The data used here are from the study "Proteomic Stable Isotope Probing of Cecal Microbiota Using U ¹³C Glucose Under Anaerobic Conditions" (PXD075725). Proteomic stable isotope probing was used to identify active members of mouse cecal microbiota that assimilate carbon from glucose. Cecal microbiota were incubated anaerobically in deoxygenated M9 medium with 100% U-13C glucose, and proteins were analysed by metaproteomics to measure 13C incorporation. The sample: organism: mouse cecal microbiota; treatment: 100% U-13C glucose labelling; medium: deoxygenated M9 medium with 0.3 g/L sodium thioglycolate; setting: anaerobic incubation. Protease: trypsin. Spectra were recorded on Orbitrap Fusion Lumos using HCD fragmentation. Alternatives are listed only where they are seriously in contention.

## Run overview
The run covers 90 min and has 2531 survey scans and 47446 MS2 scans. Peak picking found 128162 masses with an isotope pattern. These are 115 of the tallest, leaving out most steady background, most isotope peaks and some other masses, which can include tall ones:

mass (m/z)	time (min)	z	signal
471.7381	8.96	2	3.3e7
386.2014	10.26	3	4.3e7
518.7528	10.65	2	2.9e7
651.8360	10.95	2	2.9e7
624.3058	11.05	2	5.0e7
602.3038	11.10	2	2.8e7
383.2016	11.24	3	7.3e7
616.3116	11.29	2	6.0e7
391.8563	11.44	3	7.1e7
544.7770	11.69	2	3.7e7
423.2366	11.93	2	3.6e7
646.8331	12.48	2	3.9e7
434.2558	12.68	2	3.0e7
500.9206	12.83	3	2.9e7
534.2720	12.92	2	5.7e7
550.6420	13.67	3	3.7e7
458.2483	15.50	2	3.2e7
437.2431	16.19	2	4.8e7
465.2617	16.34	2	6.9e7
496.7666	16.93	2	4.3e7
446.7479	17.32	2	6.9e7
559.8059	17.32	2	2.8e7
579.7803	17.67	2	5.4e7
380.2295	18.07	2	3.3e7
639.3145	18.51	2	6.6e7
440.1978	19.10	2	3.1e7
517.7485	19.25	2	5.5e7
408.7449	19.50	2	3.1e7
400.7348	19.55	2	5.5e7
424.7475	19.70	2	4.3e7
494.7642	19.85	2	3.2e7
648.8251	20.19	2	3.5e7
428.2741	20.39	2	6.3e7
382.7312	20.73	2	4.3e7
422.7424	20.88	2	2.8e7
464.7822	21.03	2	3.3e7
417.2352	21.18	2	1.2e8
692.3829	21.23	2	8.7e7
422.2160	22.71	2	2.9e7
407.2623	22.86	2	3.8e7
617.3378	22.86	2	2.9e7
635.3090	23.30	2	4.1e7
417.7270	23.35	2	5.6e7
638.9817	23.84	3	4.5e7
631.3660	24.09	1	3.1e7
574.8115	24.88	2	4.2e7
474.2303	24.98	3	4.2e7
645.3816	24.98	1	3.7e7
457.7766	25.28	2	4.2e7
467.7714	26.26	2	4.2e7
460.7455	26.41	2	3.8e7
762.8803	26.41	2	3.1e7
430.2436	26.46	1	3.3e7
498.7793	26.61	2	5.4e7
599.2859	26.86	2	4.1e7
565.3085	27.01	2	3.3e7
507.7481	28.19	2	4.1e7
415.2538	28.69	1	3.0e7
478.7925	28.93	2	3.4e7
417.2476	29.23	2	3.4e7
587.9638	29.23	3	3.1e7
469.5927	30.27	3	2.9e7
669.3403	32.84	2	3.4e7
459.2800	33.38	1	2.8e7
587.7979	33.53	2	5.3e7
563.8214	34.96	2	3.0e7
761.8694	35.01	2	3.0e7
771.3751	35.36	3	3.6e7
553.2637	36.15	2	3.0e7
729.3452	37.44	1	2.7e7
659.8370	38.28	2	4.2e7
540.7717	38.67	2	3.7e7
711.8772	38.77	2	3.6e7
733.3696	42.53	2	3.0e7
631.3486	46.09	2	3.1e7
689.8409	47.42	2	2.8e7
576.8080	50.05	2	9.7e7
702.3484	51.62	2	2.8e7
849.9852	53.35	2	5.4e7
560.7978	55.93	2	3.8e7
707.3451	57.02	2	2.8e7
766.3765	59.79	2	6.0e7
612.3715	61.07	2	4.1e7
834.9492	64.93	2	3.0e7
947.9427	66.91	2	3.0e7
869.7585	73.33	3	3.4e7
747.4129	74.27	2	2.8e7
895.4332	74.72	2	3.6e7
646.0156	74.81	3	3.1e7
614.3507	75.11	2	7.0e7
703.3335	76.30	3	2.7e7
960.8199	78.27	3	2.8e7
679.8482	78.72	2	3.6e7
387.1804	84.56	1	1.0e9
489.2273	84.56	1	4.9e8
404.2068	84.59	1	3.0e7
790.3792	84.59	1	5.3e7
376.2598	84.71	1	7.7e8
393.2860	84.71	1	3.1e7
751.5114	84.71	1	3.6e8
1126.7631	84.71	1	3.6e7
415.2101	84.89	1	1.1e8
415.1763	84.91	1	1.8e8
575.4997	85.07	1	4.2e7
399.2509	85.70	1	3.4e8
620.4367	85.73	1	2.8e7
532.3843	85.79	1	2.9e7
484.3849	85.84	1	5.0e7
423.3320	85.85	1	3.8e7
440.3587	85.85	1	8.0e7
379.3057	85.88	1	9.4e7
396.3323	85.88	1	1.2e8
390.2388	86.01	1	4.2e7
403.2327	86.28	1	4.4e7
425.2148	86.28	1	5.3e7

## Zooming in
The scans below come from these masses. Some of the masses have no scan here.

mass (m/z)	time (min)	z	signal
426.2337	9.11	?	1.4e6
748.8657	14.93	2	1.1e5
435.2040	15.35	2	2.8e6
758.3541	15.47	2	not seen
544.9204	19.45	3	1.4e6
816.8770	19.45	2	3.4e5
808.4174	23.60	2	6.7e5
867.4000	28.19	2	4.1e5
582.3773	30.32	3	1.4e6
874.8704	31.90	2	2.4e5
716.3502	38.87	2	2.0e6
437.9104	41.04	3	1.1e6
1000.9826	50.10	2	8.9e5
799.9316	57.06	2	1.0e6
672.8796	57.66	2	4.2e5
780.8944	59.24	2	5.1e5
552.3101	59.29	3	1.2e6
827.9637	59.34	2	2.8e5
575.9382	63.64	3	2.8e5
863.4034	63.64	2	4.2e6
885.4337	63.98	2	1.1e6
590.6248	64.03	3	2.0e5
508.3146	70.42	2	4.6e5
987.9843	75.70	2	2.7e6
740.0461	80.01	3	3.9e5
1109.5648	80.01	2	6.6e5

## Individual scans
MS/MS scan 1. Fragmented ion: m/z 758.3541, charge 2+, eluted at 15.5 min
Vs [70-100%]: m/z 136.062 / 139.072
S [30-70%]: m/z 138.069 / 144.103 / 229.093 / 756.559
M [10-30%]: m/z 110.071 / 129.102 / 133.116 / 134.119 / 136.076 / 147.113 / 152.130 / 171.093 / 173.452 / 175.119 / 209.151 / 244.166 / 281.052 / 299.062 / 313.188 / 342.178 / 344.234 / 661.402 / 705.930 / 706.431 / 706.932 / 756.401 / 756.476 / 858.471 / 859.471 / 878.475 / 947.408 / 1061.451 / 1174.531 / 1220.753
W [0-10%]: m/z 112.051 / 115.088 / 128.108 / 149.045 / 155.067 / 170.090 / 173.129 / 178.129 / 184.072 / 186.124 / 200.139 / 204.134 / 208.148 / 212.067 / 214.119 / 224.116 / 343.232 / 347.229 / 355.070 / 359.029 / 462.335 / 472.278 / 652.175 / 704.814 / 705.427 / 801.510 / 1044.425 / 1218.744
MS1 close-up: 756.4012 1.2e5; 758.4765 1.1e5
Peptide: NNILNSDDSNNAPK (highly likely)
Labelled peaks: [(129.102, "y1-H2O"), (147.113, "y1"), (212.067, "b2-NH3"), (229.093, "b2"), (244.166, "y2"), (342.178, "b3"), (947.408, "y9"), (1044.425, "y10-NH3"), (1061.451, "y10"), (1174.531, "y11")]

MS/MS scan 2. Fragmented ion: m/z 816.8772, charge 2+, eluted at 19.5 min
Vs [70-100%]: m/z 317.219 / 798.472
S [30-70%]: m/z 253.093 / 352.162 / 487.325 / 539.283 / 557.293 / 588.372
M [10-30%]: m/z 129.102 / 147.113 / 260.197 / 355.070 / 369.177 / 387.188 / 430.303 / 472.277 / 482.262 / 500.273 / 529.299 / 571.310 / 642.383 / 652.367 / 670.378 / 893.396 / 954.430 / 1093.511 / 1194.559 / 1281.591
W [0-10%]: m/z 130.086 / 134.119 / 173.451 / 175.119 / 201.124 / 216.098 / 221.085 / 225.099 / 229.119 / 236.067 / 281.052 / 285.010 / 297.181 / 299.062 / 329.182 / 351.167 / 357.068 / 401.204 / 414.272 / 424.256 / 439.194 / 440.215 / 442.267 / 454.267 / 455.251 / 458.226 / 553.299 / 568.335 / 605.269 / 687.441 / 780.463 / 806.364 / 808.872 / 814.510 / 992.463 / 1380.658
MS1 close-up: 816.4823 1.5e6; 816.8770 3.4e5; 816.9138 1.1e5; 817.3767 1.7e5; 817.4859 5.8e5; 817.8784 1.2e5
Peptide: DHVSTTVSPMC[+57.0215]GVSR (almost certain)
Labelled peaks: [(175.119, "y1"), (225.099, "a2"), (253.093, "b2"), (352.162, "b3"), (439.194, "b4"), (806.364, "y7"), (893.396, "y8"), (992.463, "y9"), (1093.511, "y10"), (1194.559, "y11"), (1281.591, "y12"), (1380.658, "y13")]

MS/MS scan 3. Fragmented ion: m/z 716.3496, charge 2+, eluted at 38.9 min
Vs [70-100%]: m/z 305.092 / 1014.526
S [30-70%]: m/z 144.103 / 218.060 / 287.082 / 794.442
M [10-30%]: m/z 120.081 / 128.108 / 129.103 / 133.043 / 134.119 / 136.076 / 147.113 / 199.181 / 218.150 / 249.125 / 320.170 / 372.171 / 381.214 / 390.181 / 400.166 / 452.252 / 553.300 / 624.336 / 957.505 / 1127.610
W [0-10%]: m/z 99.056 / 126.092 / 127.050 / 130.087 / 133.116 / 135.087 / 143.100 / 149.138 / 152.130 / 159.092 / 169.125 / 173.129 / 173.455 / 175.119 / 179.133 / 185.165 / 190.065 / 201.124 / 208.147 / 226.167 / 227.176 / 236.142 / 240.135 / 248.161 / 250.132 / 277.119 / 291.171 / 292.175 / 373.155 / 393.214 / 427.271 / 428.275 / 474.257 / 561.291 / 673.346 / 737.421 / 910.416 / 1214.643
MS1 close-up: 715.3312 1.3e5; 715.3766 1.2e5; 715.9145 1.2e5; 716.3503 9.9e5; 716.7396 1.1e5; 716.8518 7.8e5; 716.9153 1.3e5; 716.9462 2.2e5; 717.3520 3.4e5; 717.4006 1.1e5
Peptide: C[+57.0215]GSIGYGIATAYAK (almost certain)
Labelled peaks: [(129.103, "y1-H2O"), (130.087, "y1-NH3"), (133.043, "a1"), (136.076, "imm(Y)"), (147.113, "y1"), (190.065, "a2"), (201.124, "y2-NH3"), (218.060, "b2"), (218.150, "y2"), (287.082, "b3-H2O"), (305.092, "b3"), (381.214, "y3"), (400.166, "b4-H2O"), (452.252, "y4"), (553.300, "y5"), (624.336, "y6"), (737.421, "y7"), (794.442, "y8"), (957.505, "y9"), (1014.526, "y10"), (1127.610, "y11"), (1214.643, "y12")]

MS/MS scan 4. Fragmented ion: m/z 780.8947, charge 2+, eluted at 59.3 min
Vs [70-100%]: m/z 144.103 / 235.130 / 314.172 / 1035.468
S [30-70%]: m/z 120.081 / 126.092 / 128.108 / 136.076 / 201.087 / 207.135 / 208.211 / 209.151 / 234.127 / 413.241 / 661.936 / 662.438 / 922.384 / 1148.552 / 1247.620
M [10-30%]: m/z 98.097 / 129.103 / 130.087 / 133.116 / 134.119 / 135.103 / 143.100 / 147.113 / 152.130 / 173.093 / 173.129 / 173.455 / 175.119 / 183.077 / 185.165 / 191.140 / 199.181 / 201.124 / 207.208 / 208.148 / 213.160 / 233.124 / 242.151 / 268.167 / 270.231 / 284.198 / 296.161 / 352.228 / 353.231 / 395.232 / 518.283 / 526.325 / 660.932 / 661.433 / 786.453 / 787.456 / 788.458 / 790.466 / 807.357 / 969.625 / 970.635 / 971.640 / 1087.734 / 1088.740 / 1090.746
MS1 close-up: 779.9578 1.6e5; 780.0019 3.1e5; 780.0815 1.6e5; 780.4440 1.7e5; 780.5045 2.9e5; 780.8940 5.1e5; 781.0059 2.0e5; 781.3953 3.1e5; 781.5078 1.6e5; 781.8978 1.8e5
Peptide: none found

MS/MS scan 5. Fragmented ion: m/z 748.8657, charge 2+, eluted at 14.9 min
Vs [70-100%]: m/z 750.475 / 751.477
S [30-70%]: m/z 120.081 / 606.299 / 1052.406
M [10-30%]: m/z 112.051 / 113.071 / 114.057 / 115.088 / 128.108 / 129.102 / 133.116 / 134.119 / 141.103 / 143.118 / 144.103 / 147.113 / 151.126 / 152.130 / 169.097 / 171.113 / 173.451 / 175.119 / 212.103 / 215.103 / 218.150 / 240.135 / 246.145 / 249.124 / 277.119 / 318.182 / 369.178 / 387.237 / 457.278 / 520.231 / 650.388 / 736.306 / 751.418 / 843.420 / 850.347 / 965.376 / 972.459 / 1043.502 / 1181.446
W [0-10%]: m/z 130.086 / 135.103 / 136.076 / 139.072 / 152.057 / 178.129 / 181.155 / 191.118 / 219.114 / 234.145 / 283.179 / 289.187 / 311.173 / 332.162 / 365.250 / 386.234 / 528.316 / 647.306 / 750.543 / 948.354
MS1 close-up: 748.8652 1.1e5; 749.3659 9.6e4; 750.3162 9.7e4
Peptide: VDAPAAEGEEAPAAAK (almost certain)
Labelled peaks: [(129.102, "y1-H2O"), (130.086, "y1-NH3"), (147.113, "y1"), (215.103, "b2"), (218.150, "y2"), (289.187, "y3"), (457.278, "y5"), (528.316, "y6"), (606.299, "y13^2+"), (843.420, "y9"), (972.459, "y10"), (1043.502, "y11")]

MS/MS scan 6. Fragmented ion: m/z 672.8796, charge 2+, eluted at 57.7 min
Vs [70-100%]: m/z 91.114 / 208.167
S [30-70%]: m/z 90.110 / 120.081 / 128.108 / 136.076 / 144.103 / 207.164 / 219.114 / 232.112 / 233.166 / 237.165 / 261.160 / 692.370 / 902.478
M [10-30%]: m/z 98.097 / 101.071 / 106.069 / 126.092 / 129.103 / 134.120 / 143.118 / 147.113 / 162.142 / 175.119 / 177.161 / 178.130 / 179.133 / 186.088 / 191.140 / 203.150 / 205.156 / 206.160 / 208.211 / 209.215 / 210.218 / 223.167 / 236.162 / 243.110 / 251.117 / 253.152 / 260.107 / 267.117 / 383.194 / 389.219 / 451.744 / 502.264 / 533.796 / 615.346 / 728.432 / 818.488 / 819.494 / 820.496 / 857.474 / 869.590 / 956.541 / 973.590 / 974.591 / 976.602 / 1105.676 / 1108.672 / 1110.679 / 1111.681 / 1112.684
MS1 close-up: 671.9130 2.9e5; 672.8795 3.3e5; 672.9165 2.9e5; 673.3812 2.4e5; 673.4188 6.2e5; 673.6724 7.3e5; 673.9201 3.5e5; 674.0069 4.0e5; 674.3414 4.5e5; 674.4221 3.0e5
Peptide: LFQVEIITPER (almost certain)
Labelled peaks: [(101.071, "imm(Q)"), (120.081, "imm(F)"), (175.119, "y1"), (233.166, "a2"), (261.160, "b2"), (389.219, "b3"), (502.264, "y4"), (533.796, "y9-H2O^2+"), (615.346, "y5"), (728.432, "y6"), (857.474, "y7"), (956.541, "y8")]

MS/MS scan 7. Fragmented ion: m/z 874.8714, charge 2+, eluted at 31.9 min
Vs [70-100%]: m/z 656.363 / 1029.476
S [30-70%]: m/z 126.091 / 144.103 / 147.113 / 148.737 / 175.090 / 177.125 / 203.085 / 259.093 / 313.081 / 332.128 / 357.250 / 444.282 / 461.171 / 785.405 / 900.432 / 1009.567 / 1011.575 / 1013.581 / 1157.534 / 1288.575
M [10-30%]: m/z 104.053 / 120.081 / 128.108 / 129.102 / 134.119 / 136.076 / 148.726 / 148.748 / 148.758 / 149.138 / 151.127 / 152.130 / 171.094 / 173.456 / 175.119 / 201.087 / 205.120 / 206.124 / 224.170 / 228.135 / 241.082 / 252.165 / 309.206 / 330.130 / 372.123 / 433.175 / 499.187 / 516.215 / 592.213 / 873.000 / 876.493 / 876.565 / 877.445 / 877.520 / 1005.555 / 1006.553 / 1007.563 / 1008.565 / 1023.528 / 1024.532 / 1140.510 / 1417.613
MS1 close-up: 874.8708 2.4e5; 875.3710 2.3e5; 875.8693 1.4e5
Peptide: MAEEMQEDEPDSPLK (almost certain)
Labelled peaks: [(104.053, "imm(M)"), (129.102, "y1-H2O"), (147.113, "y1"), (175.090, "a2"), (201.087, "internal AE"), (203.085, "b2"), (241.082, "internal EE-H2O"), (259.093, "internal EE"), (330.130, "internal AEE"), (332.128, "b3"), (357.250, "y3"), (433.175, "a4"), (444.282, "y4"), (461.171, "b4"), (592.213, "b5"), (656.363, "y6"), (785.405, "y7"), (900.432, "y8"), (1029.476, "y9"), (1140.510, "y10-NH3"), (1157.534, "y10"), (1288.575, "y11"), (1417.613, "y12")]

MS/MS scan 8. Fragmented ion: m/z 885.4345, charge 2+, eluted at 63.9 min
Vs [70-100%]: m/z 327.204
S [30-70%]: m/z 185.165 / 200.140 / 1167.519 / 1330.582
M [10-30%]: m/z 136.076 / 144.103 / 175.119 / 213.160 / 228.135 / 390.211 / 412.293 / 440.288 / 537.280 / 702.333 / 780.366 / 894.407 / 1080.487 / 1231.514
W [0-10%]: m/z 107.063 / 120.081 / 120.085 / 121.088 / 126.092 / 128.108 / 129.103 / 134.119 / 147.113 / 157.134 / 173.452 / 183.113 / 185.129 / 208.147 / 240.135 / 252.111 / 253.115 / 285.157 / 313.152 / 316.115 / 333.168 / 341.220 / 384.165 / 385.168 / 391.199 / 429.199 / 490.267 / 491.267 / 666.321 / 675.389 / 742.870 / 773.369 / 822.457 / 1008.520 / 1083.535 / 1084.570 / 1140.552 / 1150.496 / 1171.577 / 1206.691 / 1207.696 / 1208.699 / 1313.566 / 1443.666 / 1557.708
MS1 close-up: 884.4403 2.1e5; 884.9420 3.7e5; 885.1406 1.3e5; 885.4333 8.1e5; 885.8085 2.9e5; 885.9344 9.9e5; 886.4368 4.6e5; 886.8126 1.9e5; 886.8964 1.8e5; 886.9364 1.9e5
Peptide: VINIYSWNNEFSQR (almost certain)
Labelled peaks: [(120.081, "imm(F)"), (136.076, "imm(Y)"), (175.119, "y1"), (185.165, "a2"), (200.140, "internal IN-CO"), (213.160, "b2"), (228.135, "internal IN"), (327.204, "b3"), (341.220, "internal INI"), (390.211, "y3"), (391.199, "internal NIY"), (412.293, "a4"), (440.288, "b4"), (537.280, "y4"), (666.321, "y5"), (780.366, "y6"), (894.407, "y7"), (1080.487, "y8"), (1150.496, "y9-NH3"), (1167.519, "y9"), (1313.566, "y10-NH3"), (1330.582, "y10"), (1443.666, "y11"), (1557.708, "y12")]
Looks chimeric with: LGNPSQYDAFAINMVK (2+), giving y1 147.113, b3 285.157, y4 491.267, y6 675.389, y7 822.457, y9 1008.520, y10 1171.577

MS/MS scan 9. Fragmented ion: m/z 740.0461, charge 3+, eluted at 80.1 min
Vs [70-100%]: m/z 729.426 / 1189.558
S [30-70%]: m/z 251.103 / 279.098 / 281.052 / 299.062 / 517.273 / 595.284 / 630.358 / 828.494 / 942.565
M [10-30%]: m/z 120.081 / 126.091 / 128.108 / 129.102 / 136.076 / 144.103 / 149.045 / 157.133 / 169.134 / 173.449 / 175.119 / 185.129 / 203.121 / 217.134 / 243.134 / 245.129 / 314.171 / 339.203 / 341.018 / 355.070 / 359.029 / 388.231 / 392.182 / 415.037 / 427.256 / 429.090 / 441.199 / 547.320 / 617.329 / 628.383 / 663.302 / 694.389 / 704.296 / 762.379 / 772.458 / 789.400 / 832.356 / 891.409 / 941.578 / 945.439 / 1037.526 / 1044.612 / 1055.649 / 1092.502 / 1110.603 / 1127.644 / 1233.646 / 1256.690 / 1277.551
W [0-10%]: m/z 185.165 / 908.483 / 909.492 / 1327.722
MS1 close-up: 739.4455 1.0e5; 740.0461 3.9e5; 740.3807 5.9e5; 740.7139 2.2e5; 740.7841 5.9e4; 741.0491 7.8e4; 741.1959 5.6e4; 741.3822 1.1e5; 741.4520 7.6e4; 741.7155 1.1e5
Peptide: no peptide assigned

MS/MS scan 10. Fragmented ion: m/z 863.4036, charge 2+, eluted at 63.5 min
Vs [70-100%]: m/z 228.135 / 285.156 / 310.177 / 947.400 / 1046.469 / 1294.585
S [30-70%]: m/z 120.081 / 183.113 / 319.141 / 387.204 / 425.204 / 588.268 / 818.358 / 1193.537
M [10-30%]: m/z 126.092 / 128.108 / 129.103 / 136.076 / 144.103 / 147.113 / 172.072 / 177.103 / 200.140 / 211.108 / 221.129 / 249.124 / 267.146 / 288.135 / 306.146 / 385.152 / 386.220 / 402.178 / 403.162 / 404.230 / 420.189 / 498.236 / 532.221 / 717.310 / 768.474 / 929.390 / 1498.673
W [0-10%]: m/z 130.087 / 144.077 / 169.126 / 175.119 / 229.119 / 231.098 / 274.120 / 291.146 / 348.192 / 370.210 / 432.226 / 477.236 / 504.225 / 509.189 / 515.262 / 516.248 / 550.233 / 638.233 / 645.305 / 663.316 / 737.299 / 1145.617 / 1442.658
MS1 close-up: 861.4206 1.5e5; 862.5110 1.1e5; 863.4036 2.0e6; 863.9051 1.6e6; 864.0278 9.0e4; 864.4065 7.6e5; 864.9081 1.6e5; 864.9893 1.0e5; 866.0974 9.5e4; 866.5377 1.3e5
Peptide: INGFTFVETQ[+0.9840]YDYK (almost certain)
Labelled peaks: [(120.081, "imm(F)"), (129.103, "y1-H2O"), (130.087, "y1-NH3"), (136.076, "imm(Y)"), (144.077, "internal NG-CO"), (147.113, "y1"), (172.072, "internal NG"), (200.140, "a2"), (211.108, "b2-NH3"), (221.129, "internal FT-CO"), (228.135, "b2"), (229.119, "internal VE"), (231.098, "internal ET"), (249.124, "internal FT"), (267.146, "b3-H2O"), (285.156, "b3"), (288.135, "internal GFT-H2O"), (306.146, "internal GFT"), (310.177, "y2"), (319.141, "internal NGF"), (348.192, "internal TFV"), (404.230, "a4"), (420.189, "internal NGFT"), (425.204, "y3"), (432.226, "b4"), (477.236, "internal TFVE"), (509.189, "internal TQ[+0.9840]YD"), (515.262, "b5-H2O"), (516.248, "b5-NH3"), (588.268, "y4"), (663.316, "b6-NH3"), (717.310, "y5"), (818.358, "y6"), (929.390, "y7-H2O"), (947.400, "y7"), (1046.469, "y8"), (1193.537, "y9"), (1294.585, "y10"), (1498.673, "y12")]

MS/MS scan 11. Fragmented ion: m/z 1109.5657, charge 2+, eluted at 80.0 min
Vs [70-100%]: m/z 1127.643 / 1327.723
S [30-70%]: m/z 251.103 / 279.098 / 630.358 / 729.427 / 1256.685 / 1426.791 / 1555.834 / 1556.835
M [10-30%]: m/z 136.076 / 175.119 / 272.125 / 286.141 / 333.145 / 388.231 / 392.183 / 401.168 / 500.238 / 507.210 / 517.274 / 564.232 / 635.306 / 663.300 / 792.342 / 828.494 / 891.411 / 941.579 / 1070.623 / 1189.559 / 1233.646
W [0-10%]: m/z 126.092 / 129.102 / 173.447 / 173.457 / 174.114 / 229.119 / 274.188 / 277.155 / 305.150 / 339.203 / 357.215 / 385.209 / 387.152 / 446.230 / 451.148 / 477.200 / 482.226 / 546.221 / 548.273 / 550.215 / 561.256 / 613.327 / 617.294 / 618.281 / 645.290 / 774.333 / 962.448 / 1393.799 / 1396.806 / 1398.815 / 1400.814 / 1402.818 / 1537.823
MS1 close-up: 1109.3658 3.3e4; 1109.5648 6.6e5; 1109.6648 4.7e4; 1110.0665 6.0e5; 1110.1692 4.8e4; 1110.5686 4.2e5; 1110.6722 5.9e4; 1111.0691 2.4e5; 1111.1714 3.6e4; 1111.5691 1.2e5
Peptide: unassigned

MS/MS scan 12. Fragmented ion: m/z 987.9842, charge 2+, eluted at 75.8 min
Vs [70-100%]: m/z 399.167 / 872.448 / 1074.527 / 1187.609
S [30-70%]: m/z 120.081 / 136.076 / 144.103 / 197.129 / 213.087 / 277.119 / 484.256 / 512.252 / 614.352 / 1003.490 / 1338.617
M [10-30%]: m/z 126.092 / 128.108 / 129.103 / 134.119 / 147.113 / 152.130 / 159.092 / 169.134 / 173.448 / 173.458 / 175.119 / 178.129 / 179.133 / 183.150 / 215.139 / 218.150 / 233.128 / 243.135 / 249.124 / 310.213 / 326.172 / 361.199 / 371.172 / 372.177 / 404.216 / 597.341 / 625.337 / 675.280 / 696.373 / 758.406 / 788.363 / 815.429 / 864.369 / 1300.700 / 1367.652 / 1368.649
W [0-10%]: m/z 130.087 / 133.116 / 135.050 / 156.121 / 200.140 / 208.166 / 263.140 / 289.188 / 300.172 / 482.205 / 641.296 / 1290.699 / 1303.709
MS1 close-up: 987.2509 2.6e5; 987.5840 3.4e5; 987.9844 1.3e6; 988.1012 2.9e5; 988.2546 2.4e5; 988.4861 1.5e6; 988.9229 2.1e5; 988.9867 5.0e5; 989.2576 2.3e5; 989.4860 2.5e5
Peptide: FEPDWIIAMGGGSPIDAAK (almost certain)
Labelled peaks: [(120.081, "imm(F)"), (129.103, "y1-H2O"), (130.087, "y1-NH3"), (147.113, "y1"), (159.092, "imm(W)"), (200.140, "y2-H2O"), (213.087, "internal PD"), (218.150, "y2"), (249.124, "a2"), (277.119, "b2"), (289.188, "y3"), (300.172, "internal WI"), (326.172, "internal PID"), (399.167, "internal PDW"), (404.216, "y4"), (512.252, "internal PDWI"), (614.352, "y6"), (625.337, "internal PDWII"), (675.280, "b5"), (696.373, "internal PDWIIA"), (758.406, "y8"), (788.363, "b6"), (815.429, "y9"), (872.448, "y10"), (1003.490, "y11"), (1074.527, "y12"), (1187.609, "y13"), (1300.700, "y14")]

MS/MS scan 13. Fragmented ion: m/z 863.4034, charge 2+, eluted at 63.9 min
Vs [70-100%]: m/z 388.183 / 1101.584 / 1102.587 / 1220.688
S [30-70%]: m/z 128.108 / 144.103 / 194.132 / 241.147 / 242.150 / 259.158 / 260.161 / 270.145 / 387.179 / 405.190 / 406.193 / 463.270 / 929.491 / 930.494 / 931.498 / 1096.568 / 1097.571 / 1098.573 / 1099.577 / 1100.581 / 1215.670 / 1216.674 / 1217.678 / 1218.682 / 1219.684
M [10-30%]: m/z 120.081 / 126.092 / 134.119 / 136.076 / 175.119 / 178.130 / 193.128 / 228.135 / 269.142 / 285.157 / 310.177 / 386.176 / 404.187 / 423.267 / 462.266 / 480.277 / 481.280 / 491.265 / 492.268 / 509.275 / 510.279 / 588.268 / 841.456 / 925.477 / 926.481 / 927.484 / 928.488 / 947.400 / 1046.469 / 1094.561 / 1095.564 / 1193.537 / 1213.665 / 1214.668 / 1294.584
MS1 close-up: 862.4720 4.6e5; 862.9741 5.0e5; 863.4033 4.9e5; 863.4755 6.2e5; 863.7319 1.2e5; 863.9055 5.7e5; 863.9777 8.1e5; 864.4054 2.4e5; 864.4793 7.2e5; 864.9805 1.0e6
The same precursor as scan 10 and at about the same time. Shared peaks include scan 10's b2, b3, y2, y4, y7, y8, y9 and y10.
Peptide: INGFTFVETQ[+0.9840]YDYK (highly likely)
Labelled peaks: [(120.081, "imm(F)"), (136.076, "imm(Y)"), (228.135, "b2"), (285.157, "b3"), (310.177, "y2"), (588.268, "y4"), (947.400, "y7"), (1046.469, "y8"), (1193.537, "y9"), (1294.584, "y10")]

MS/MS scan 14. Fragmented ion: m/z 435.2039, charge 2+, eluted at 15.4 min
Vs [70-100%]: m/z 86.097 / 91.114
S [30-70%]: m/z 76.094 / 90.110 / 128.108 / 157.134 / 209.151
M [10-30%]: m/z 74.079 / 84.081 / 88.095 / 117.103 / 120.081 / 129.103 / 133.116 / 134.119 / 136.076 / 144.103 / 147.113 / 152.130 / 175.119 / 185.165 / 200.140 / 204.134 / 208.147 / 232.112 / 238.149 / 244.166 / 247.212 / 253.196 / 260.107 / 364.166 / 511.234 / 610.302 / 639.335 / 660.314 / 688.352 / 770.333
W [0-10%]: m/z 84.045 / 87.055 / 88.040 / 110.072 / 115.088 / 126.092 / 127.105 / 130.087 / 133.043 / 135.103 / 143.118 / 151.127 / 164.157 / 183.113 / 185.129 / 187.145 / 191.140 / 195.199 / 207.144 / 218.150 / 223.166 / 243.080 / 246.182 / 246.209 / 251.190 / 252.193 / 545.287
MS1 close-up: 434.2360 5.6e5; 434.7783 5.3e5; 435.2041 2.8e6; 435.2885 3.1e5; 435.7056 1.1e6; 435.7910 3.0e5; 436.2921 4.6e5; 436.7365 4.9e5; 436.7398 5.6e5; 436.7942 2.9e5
Peptide: VC[+57.0215]VFC[+57.0215]GK (almost certain)
Labelled peaks: [(84.081, "imm(K-NH3)"), (120.081, "imm(F)"), (129.103, "y1-H2O"), (130.087, "y1-NH3"), (133.043, "imm(C(cam))"), (147.113, "y1"), (204.134, "y2"), (232.112, "a2"), (260.107, "b2"), (364.166, "y3"), (511.234, "y4"), (610.302, "y5"), (770.333, "y6")]

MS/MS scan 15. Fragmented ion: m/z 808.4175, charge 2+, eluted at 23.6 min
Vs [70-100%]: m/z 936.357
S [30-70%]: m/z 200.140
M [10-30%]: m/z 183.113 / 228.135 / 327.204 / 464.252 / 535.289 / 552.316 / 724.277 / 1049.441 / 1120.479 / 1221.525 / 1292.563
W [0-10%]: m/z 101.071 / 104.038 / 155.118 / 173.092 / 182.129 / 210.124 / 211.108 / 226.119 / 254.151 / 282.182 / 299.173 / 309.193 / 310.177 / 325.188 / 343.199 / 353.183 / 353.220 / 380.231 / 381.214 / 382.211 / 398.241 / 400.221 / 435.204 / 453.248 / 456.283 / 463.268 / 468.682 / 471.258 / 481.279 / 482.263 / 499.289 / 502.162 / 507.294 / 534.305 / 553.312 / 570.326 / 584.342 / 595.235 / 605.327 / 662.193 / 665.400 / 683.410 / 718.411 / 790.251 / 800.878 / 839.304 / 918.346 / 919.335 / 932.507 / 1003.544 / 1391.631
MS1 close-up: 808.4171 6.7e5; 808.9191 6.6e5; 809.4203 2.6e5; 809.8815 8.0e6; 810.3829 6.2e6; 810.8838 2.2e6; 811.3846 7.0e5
Peptide: ELQNQADVINTTAAK (highly likely)
Labelled peaks: [(101.071, "imm(Q)"), (200.140, "y2-H2O"), (343.199, "a3"), (353.183, "b3-H2O"), (605.327, "y6"), (718.411, "y7"), (932.507, "y9"), (1003.544, "y10")]

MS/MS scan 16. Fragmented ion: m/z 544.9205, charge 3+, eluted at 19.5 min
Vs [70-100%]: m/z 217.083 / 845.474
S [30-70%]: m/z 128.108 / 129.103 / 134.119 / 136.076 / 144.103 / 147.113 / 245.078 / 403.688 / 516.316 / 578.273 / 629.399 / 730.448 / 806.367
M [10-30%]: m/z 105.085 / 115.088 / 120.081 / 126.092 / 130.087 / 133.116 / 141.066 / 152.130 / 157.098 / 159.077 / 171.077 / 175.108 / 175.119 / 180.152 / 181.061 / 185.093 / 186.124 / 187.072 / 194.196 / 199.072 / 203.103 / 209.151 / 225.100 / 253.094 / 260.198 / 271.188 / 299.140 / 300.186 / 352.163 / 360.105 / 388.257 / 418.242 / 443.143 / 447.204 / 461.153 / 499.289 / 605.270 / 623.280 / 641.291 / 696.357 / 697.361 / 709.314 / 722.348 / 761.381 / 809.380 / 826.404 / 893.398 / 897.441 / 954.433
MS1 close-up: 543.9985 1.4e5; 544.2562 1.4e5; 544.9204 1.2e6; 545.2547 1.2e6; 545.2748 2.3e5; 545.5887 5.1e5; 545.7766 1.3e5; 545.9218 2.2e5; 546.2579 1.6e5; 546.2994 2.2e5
Same neutral mass as scan 2, at another charge and at about the same time. The peaks in common include that scan's b2, b3, y1, y7 and y8.
Peptide: DHVSTTVSPMC[+57.0215]GVSR (almost certain)
Labelled peaks: [(175.119, "y1"), (225.100, "a2"), (253.094, "b2"), (352.163, "b3"), (403.688, "y7^2+"), (418.242, "y4"), (447.204, "y8^2+"), (578.273, "y5"), (623.280, "b6-H2O"), (641.291, "b6"), (709.314, "y6"), (722.348, "b7-H2O"), (806.367, "y7"), (809.380, "b8-H2O"), (893.398, "y8")]

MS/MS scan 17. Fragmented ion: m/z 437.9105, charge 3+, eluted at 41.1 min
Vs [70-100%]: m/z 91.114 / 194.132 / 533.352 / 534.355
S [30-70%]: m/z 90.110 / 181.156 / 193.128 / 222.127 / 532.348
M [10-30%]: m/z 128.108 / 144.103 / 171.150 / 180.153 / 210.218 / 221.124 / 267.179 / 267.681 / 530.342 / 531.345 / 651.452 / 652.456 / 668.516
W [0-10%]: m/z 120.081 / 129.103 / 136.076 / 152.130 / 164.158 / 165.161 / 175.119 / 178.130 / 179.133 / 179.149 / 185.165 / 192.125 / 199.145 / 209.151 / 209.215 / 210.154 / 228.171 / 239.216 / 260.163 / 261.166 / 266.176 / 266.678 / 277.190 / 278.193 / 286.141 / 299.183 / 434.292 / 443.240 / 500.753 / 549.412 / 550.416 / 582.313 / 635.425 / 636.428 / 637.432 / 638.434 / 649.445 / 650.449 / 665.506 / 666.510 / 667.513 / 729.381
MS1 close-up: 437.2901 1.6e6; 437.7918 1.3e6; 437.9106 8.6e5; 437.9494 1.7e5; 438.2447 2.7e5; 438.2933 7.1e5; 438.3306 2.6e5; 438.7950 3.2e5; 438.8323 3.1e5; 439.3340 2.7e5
Peptide: VVLDGVFNHVGR (about even); VVIDGVFNHVGR (about even)
The sequence fits with Ile and with Leu.
Labelled peaks, taking the likeliest candidate: [(120.081, "imm(F)"), (171.150, "a2"), (175.119, "y1"), (199.145, "b2"), (443.240, "y8^2+"), (500.753, "y9^2+"), (582.313, "y5"), (729.381, "y6")]

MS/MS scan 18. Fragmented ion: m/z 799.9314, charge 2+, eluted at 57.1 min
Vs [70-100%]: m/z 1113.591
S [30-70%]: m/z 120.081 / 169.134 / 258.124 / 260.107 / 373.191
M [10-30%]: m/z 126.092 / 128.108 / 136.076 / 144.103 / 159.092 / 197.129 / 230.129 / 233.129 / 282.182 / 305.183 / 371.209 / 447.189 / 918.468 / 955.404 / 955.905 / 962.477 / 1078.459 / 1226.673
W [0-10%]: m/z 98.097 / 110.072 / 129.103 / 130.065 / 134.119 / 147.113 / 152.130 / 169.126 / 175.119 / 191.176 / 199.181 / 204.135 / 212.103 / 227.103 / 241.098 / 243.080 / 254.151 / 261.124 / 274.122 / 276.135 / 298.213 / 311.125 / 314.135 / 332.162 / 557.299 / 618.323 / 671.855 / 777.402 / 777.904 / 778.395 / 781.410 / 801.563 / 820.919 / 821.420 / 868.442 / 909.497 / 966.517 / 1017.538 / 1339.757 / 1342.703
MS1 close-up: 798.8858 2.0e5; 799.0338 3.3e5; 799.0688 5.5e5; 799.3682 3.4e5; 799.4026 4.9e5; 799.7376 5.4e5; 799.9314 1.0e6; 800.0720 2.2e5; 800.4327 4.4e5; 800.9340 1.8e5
Peptide: LC[+57.0215]VIPTNEELAIAR (about even)
Labelled peaks: [(175.119, "y1"), (274.122, "b2"), (298.213, "internal LAI"), (373.191, "b3"), (557.299, "y10^2+"), (1113.591, "y10"), (1226.673, "y11")]

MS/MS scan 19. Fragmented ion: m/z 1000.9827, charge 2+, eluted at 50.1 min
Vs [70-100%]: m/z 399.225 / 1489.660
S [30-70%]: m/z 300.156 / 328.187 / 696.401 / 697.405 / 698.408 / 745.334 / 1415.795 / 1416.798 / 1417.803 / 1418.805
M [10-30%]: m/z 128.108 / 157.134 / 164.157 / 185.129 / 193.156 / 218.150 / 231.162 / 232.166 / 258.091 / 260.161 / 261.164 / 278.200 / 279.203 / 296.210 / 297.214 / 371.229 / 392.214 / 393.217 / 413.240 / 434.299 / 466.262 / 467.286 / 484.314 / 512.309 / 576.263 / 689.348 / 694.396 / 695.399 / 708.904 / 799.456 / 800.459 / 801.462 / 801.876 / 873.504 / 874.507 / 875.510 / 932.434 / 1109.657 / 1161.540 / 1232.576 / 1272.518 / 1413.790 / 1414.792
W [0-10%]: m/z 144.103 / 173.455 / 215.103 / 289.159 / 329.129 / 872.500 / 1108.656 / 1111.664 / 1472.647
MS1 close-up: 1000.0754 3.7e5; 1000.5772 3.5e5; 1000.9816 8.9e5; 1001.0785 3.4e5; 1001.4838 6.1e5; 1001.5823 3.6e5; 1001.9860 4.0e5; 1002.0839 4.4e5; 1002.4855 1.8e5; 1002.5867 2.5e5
Peptide: VDIALPCATQNELNGEDAK (more likely than not)
Labelled peaks: [(215.103, "b2"), (218.150, "y2"), (300.156, "internal DIA"), (328.187, "b3"), (371.229, "a4"), (399.225, "b4"), (413.240, "internal DIAL"), (484.314, "a5"), (512.309, "b5"), (745.334, "y14^2+"), (801.876, "y15^2+"), (1472.647, "y14-NH3"), (1489.660, "y14")]

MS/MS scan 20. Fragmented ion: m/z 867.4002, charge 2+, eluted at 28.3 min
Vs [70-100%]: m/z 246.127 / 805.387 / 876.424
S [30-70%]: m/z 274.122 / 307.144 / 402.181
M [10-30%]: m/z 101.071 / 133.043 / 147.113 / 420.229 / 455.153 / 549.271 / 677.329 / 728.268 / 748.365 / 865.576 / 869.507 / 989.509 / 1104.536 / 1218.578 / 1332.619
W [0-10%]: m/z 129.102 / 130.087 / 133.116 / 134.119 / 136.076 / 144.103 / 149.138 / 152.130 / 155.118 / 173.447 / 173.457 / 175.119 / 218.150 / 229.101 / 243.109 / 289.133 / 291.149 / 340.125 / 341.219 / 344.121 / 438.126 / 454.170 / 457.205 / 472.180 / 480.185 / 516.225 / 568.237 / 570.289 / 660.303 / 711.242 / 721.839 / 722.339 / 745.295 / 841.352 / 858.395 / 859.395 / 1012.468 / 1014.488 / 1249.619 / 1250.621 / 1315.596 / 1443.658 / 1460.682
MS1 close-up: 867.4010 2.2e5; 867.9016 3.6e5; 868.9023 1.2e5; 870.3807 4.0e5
Peptide: C[+57.0215]LQNNDIAGAQELC[+57.0215]K (almost certain)
Labelled peaks: [(101.071, "imm(Q)"), (129.102, "y1-H2O"), (130.087, "y1-NH3"), (133.043, "a1"), (147.113, "y1"), (243.109, "internal QN"), (246.127, "a2"), (274.122, "b2"), (289.133, "y2-H2O"), (307.144, "y2"), (344.121, "internal NND"), (402.181, "b3"), (420.229, "y3"), (457.205, "internal NNDI"), (472.180, "internal QNND"), (516.225, "b4"), (549.271, "y4"), (660.303, "y5-NH3"), (677.329, "y5"), (721.839, "y13-H2O^2+"), (722.339, "y13-NH3^2+"), (728.268, "b6-NH3"), (745.295, "b6"), (748.365, "y6"), (805.387, "y7"), (841.352, "b7-NH3"), (858.395, "precursor-H2O^2+"), (859.395, "y8-NH3"), (876.424, "y8"), (989.509, "y9"), (1104.536, "y10"), (1218.578, "y11"), (1315.596, "y12-NH3"), (1332.619, "y12"), (1443.658, "y13-NH3"), (1460.682, "y13")]

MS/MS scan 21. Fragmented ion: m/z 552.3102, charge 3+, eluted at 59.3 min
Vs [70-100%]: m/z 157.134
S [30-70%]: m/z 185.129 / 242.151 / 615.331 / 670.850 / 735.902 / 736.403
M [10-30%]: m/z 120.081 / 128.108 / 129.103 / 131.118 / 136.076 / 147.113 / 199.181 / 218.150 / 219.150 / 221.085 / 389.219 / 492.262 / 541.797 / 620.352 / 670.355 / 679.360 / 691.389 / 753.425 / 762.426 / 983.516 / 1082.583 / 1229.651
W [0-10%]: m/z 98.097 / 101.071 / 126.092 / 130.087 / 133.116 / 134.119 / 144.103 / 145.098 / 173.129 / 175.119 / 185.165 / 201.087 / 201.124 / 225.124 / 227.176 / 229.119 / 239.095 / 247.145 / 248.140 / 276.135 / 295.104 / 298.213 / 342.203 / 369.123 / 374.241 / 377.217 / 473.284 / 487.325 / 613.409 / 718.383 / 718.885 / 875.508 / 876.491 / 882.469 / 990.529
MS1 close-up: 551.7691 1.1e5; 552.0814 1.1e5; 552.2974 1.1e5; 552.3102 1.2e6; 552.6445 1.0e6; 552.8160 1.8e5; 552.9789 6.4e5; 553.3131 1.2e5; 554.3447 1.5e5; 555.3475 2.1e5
Peptide: ALLQFVTEHEIGVAK (almost certain)
Labelled peaks: [(101.071, "imm(Q)"), (120.081, "imm(F)"), (129.103, "y1-H2O"), (130.087, "y1-NH3"), (147.113, "y1"), (157.134, "a2"), (185.129, "b2"), (199.181, "internal LL-CO"), (201.124, "y2-NH3"), (218.150, "y2"), (219.150, "internal FV-CO"), (227.176, "internal LL"), (242.151, "internal LQ"), (247.145, "internal FV"), (248.140, "internal QF-CO"), (276.135, "internal QF"), (298.213, "b3"), (374.241, "y4"), (377.217, "y7^2+"), (389.219, "internal LQF"), (487.325, "y5"), (492.262, "y9^2+"), (541.797, "y10^2+"), (615.331, "y11^2+"), (670.355, "y12-H2O^2+"), (670.850, "y12-NH3^2+"), (679.360, "y12^2+"), (735.902, "y13^2+"), (736.403, "y7-NH3"), (753.425, "y7"), (882.469, "y8"), (983.516, "y9"), (1082.583, "y10"), (1229.651, "y11")]

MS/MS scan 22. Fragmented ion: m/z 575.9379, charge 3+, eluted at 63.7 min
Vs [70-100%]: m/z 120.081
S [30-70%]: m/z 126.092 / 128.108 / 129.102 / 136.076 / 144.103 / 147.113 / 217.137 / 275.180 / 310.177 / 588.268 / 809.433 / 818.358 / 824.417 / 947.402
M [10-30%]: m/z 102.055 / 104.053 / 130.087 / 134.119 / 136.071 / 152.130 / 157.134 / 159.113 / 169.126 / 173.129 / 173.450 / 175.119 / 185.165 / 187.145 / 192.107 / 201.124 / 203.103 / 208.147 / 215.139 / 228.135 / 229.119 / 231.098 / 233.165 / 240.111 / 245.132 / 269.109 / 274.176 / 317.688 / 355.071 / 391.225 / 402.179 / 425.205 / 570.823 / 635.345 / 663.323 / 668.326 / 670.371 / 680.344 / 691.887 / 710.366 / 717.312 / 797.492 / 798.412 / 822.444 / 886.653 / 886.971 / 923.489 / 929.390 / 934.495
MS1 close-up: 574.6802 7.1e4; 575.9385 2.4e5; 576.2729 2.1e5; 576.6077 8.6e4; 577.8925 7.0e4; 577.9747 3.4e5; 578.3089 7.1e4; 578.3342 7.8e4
The same neutral mass as scan 13, at another charge and at about the same time. Recurring here: scan 13's b2, y2, y4 and y7.
Peptide: INGFTFVETQ[+0.9840]YDYK (almost certain)
Labelled peaks: [(102.055, "imm(E)"), (120.081, "imm(F)"), (129.102, "y1-H2O"), (130.087, "y1-NH3"), (136.076, "imm(Y)"), (147.113, "y1"), (228.135, "b2"), (310.177, "y2"), (425.205, "y3"), (588.268, "y4"), (680.344, "b6"), (717.312, "y5"), (818.358, "y6"), (929.390, "y7-H2O"), (947.402, "y7")]

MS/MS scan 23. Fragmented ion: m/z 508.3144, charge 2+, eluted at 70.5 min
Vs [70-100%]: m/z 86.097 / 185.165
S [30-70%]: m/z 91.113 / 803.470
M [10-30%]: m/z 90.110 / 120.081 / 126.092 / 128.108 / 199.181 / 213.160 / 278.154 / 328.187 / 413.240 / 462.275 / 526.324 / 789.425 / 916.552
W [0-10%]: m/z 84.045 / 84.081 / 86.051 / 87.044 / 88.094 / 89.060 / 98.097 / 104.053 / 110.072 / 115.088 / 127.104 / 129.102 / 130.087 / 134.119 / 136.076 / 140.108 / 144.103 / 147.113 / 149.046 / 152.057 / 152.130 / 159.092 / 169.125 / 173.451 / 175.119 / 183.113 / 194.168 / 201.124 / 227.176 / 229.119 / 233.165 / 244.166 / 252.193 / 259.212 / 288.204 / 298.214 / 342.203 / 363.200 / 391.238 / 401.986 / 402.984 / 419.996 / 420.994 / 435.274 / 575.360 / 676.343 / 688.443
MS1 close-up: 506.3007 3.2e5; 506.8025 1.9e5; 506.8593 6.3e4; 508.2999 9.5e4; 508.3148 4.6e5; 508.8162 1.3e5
Peptide: VLDLIALMK (more likely than not)
Labelled peaks: [(84.081, "imm(K-NH3)"), (86.097, "imm(L/I)"), (104.053, "imm(M)"), (129.102, "y1-H2O"), (130.087, "y1-NH3"), (147.113, "y1"), (185.165, "a2"), (199.181, "internal LI-CO"), (201.124, "internal LD-CO"), (213.160, "b2"), (227.176, "internal LI"), (229.119, "internal LD"), (278.154, "y2"), (298.214, "internal LIA"), (328.187, "b3"), (342.203, "internal LDL"), (391.238, "y3"), (413.240, "internal DLIA"), (462.275, "y4"), (575.360, "y5"), (688.443, "y6"), (803.470, "y7"), (916.552, "y8")]

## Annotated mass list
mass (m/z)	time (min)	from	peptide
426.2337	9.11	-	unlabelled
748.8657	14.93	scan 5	VDAPAAEGEEAPAAAK
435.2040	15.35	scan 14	VC[+57.0215]VFC[+57.0215]GK
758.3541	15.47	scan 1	NNILNSDDSNNAPK
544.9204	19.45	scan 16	DHVSTTVSPMC[+57.0215]GVSR
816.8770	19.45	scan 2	DHVSTTVSPMC[+57.0215]GVSR
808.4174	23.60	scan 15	ELQNQADVINTTAAK
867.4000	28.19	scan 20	C[+57.0215]LQNNDIAGAQELC[+57.0215]K
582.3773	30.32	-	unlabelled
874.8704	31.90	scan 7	MAEEMQEDEPDSPLK
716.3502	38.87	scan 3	C[+57.0215]GSIGYGIATAYAK
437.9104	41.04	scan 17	VVLDGVFNHVGR (I or L uncertain)
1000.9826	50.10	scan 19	VDIALPCATQNELNGEDAK (uncertain)
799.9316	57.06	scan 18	LC[+57.0215]VIPTNEELAIAR (only a guess)
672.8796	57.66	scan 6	LFQVEIITPER
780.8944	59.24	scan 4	unlabelled
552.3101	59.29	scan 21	ALLQFVTEHEIGVAK
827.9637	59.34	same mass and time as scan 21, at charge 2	ALLQFVTEHEIGVAK
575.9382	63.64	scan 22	INGFTFVETQ[+0.9840]YDYK
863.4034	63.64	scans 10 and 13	INGFTFVETQ[+0.9840]YDYK
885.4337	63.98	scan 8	VINIYSWNNEFSQR
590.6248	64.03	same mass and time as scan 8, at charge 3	VINIYSWNNEFSQR
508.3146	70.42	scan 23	VLDLIALMK (uncertain)
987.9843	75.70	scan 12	FEPDWIIAMGGGSPIDAAK
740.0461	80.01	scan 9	unlabelled
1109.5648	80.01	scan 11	unlabelled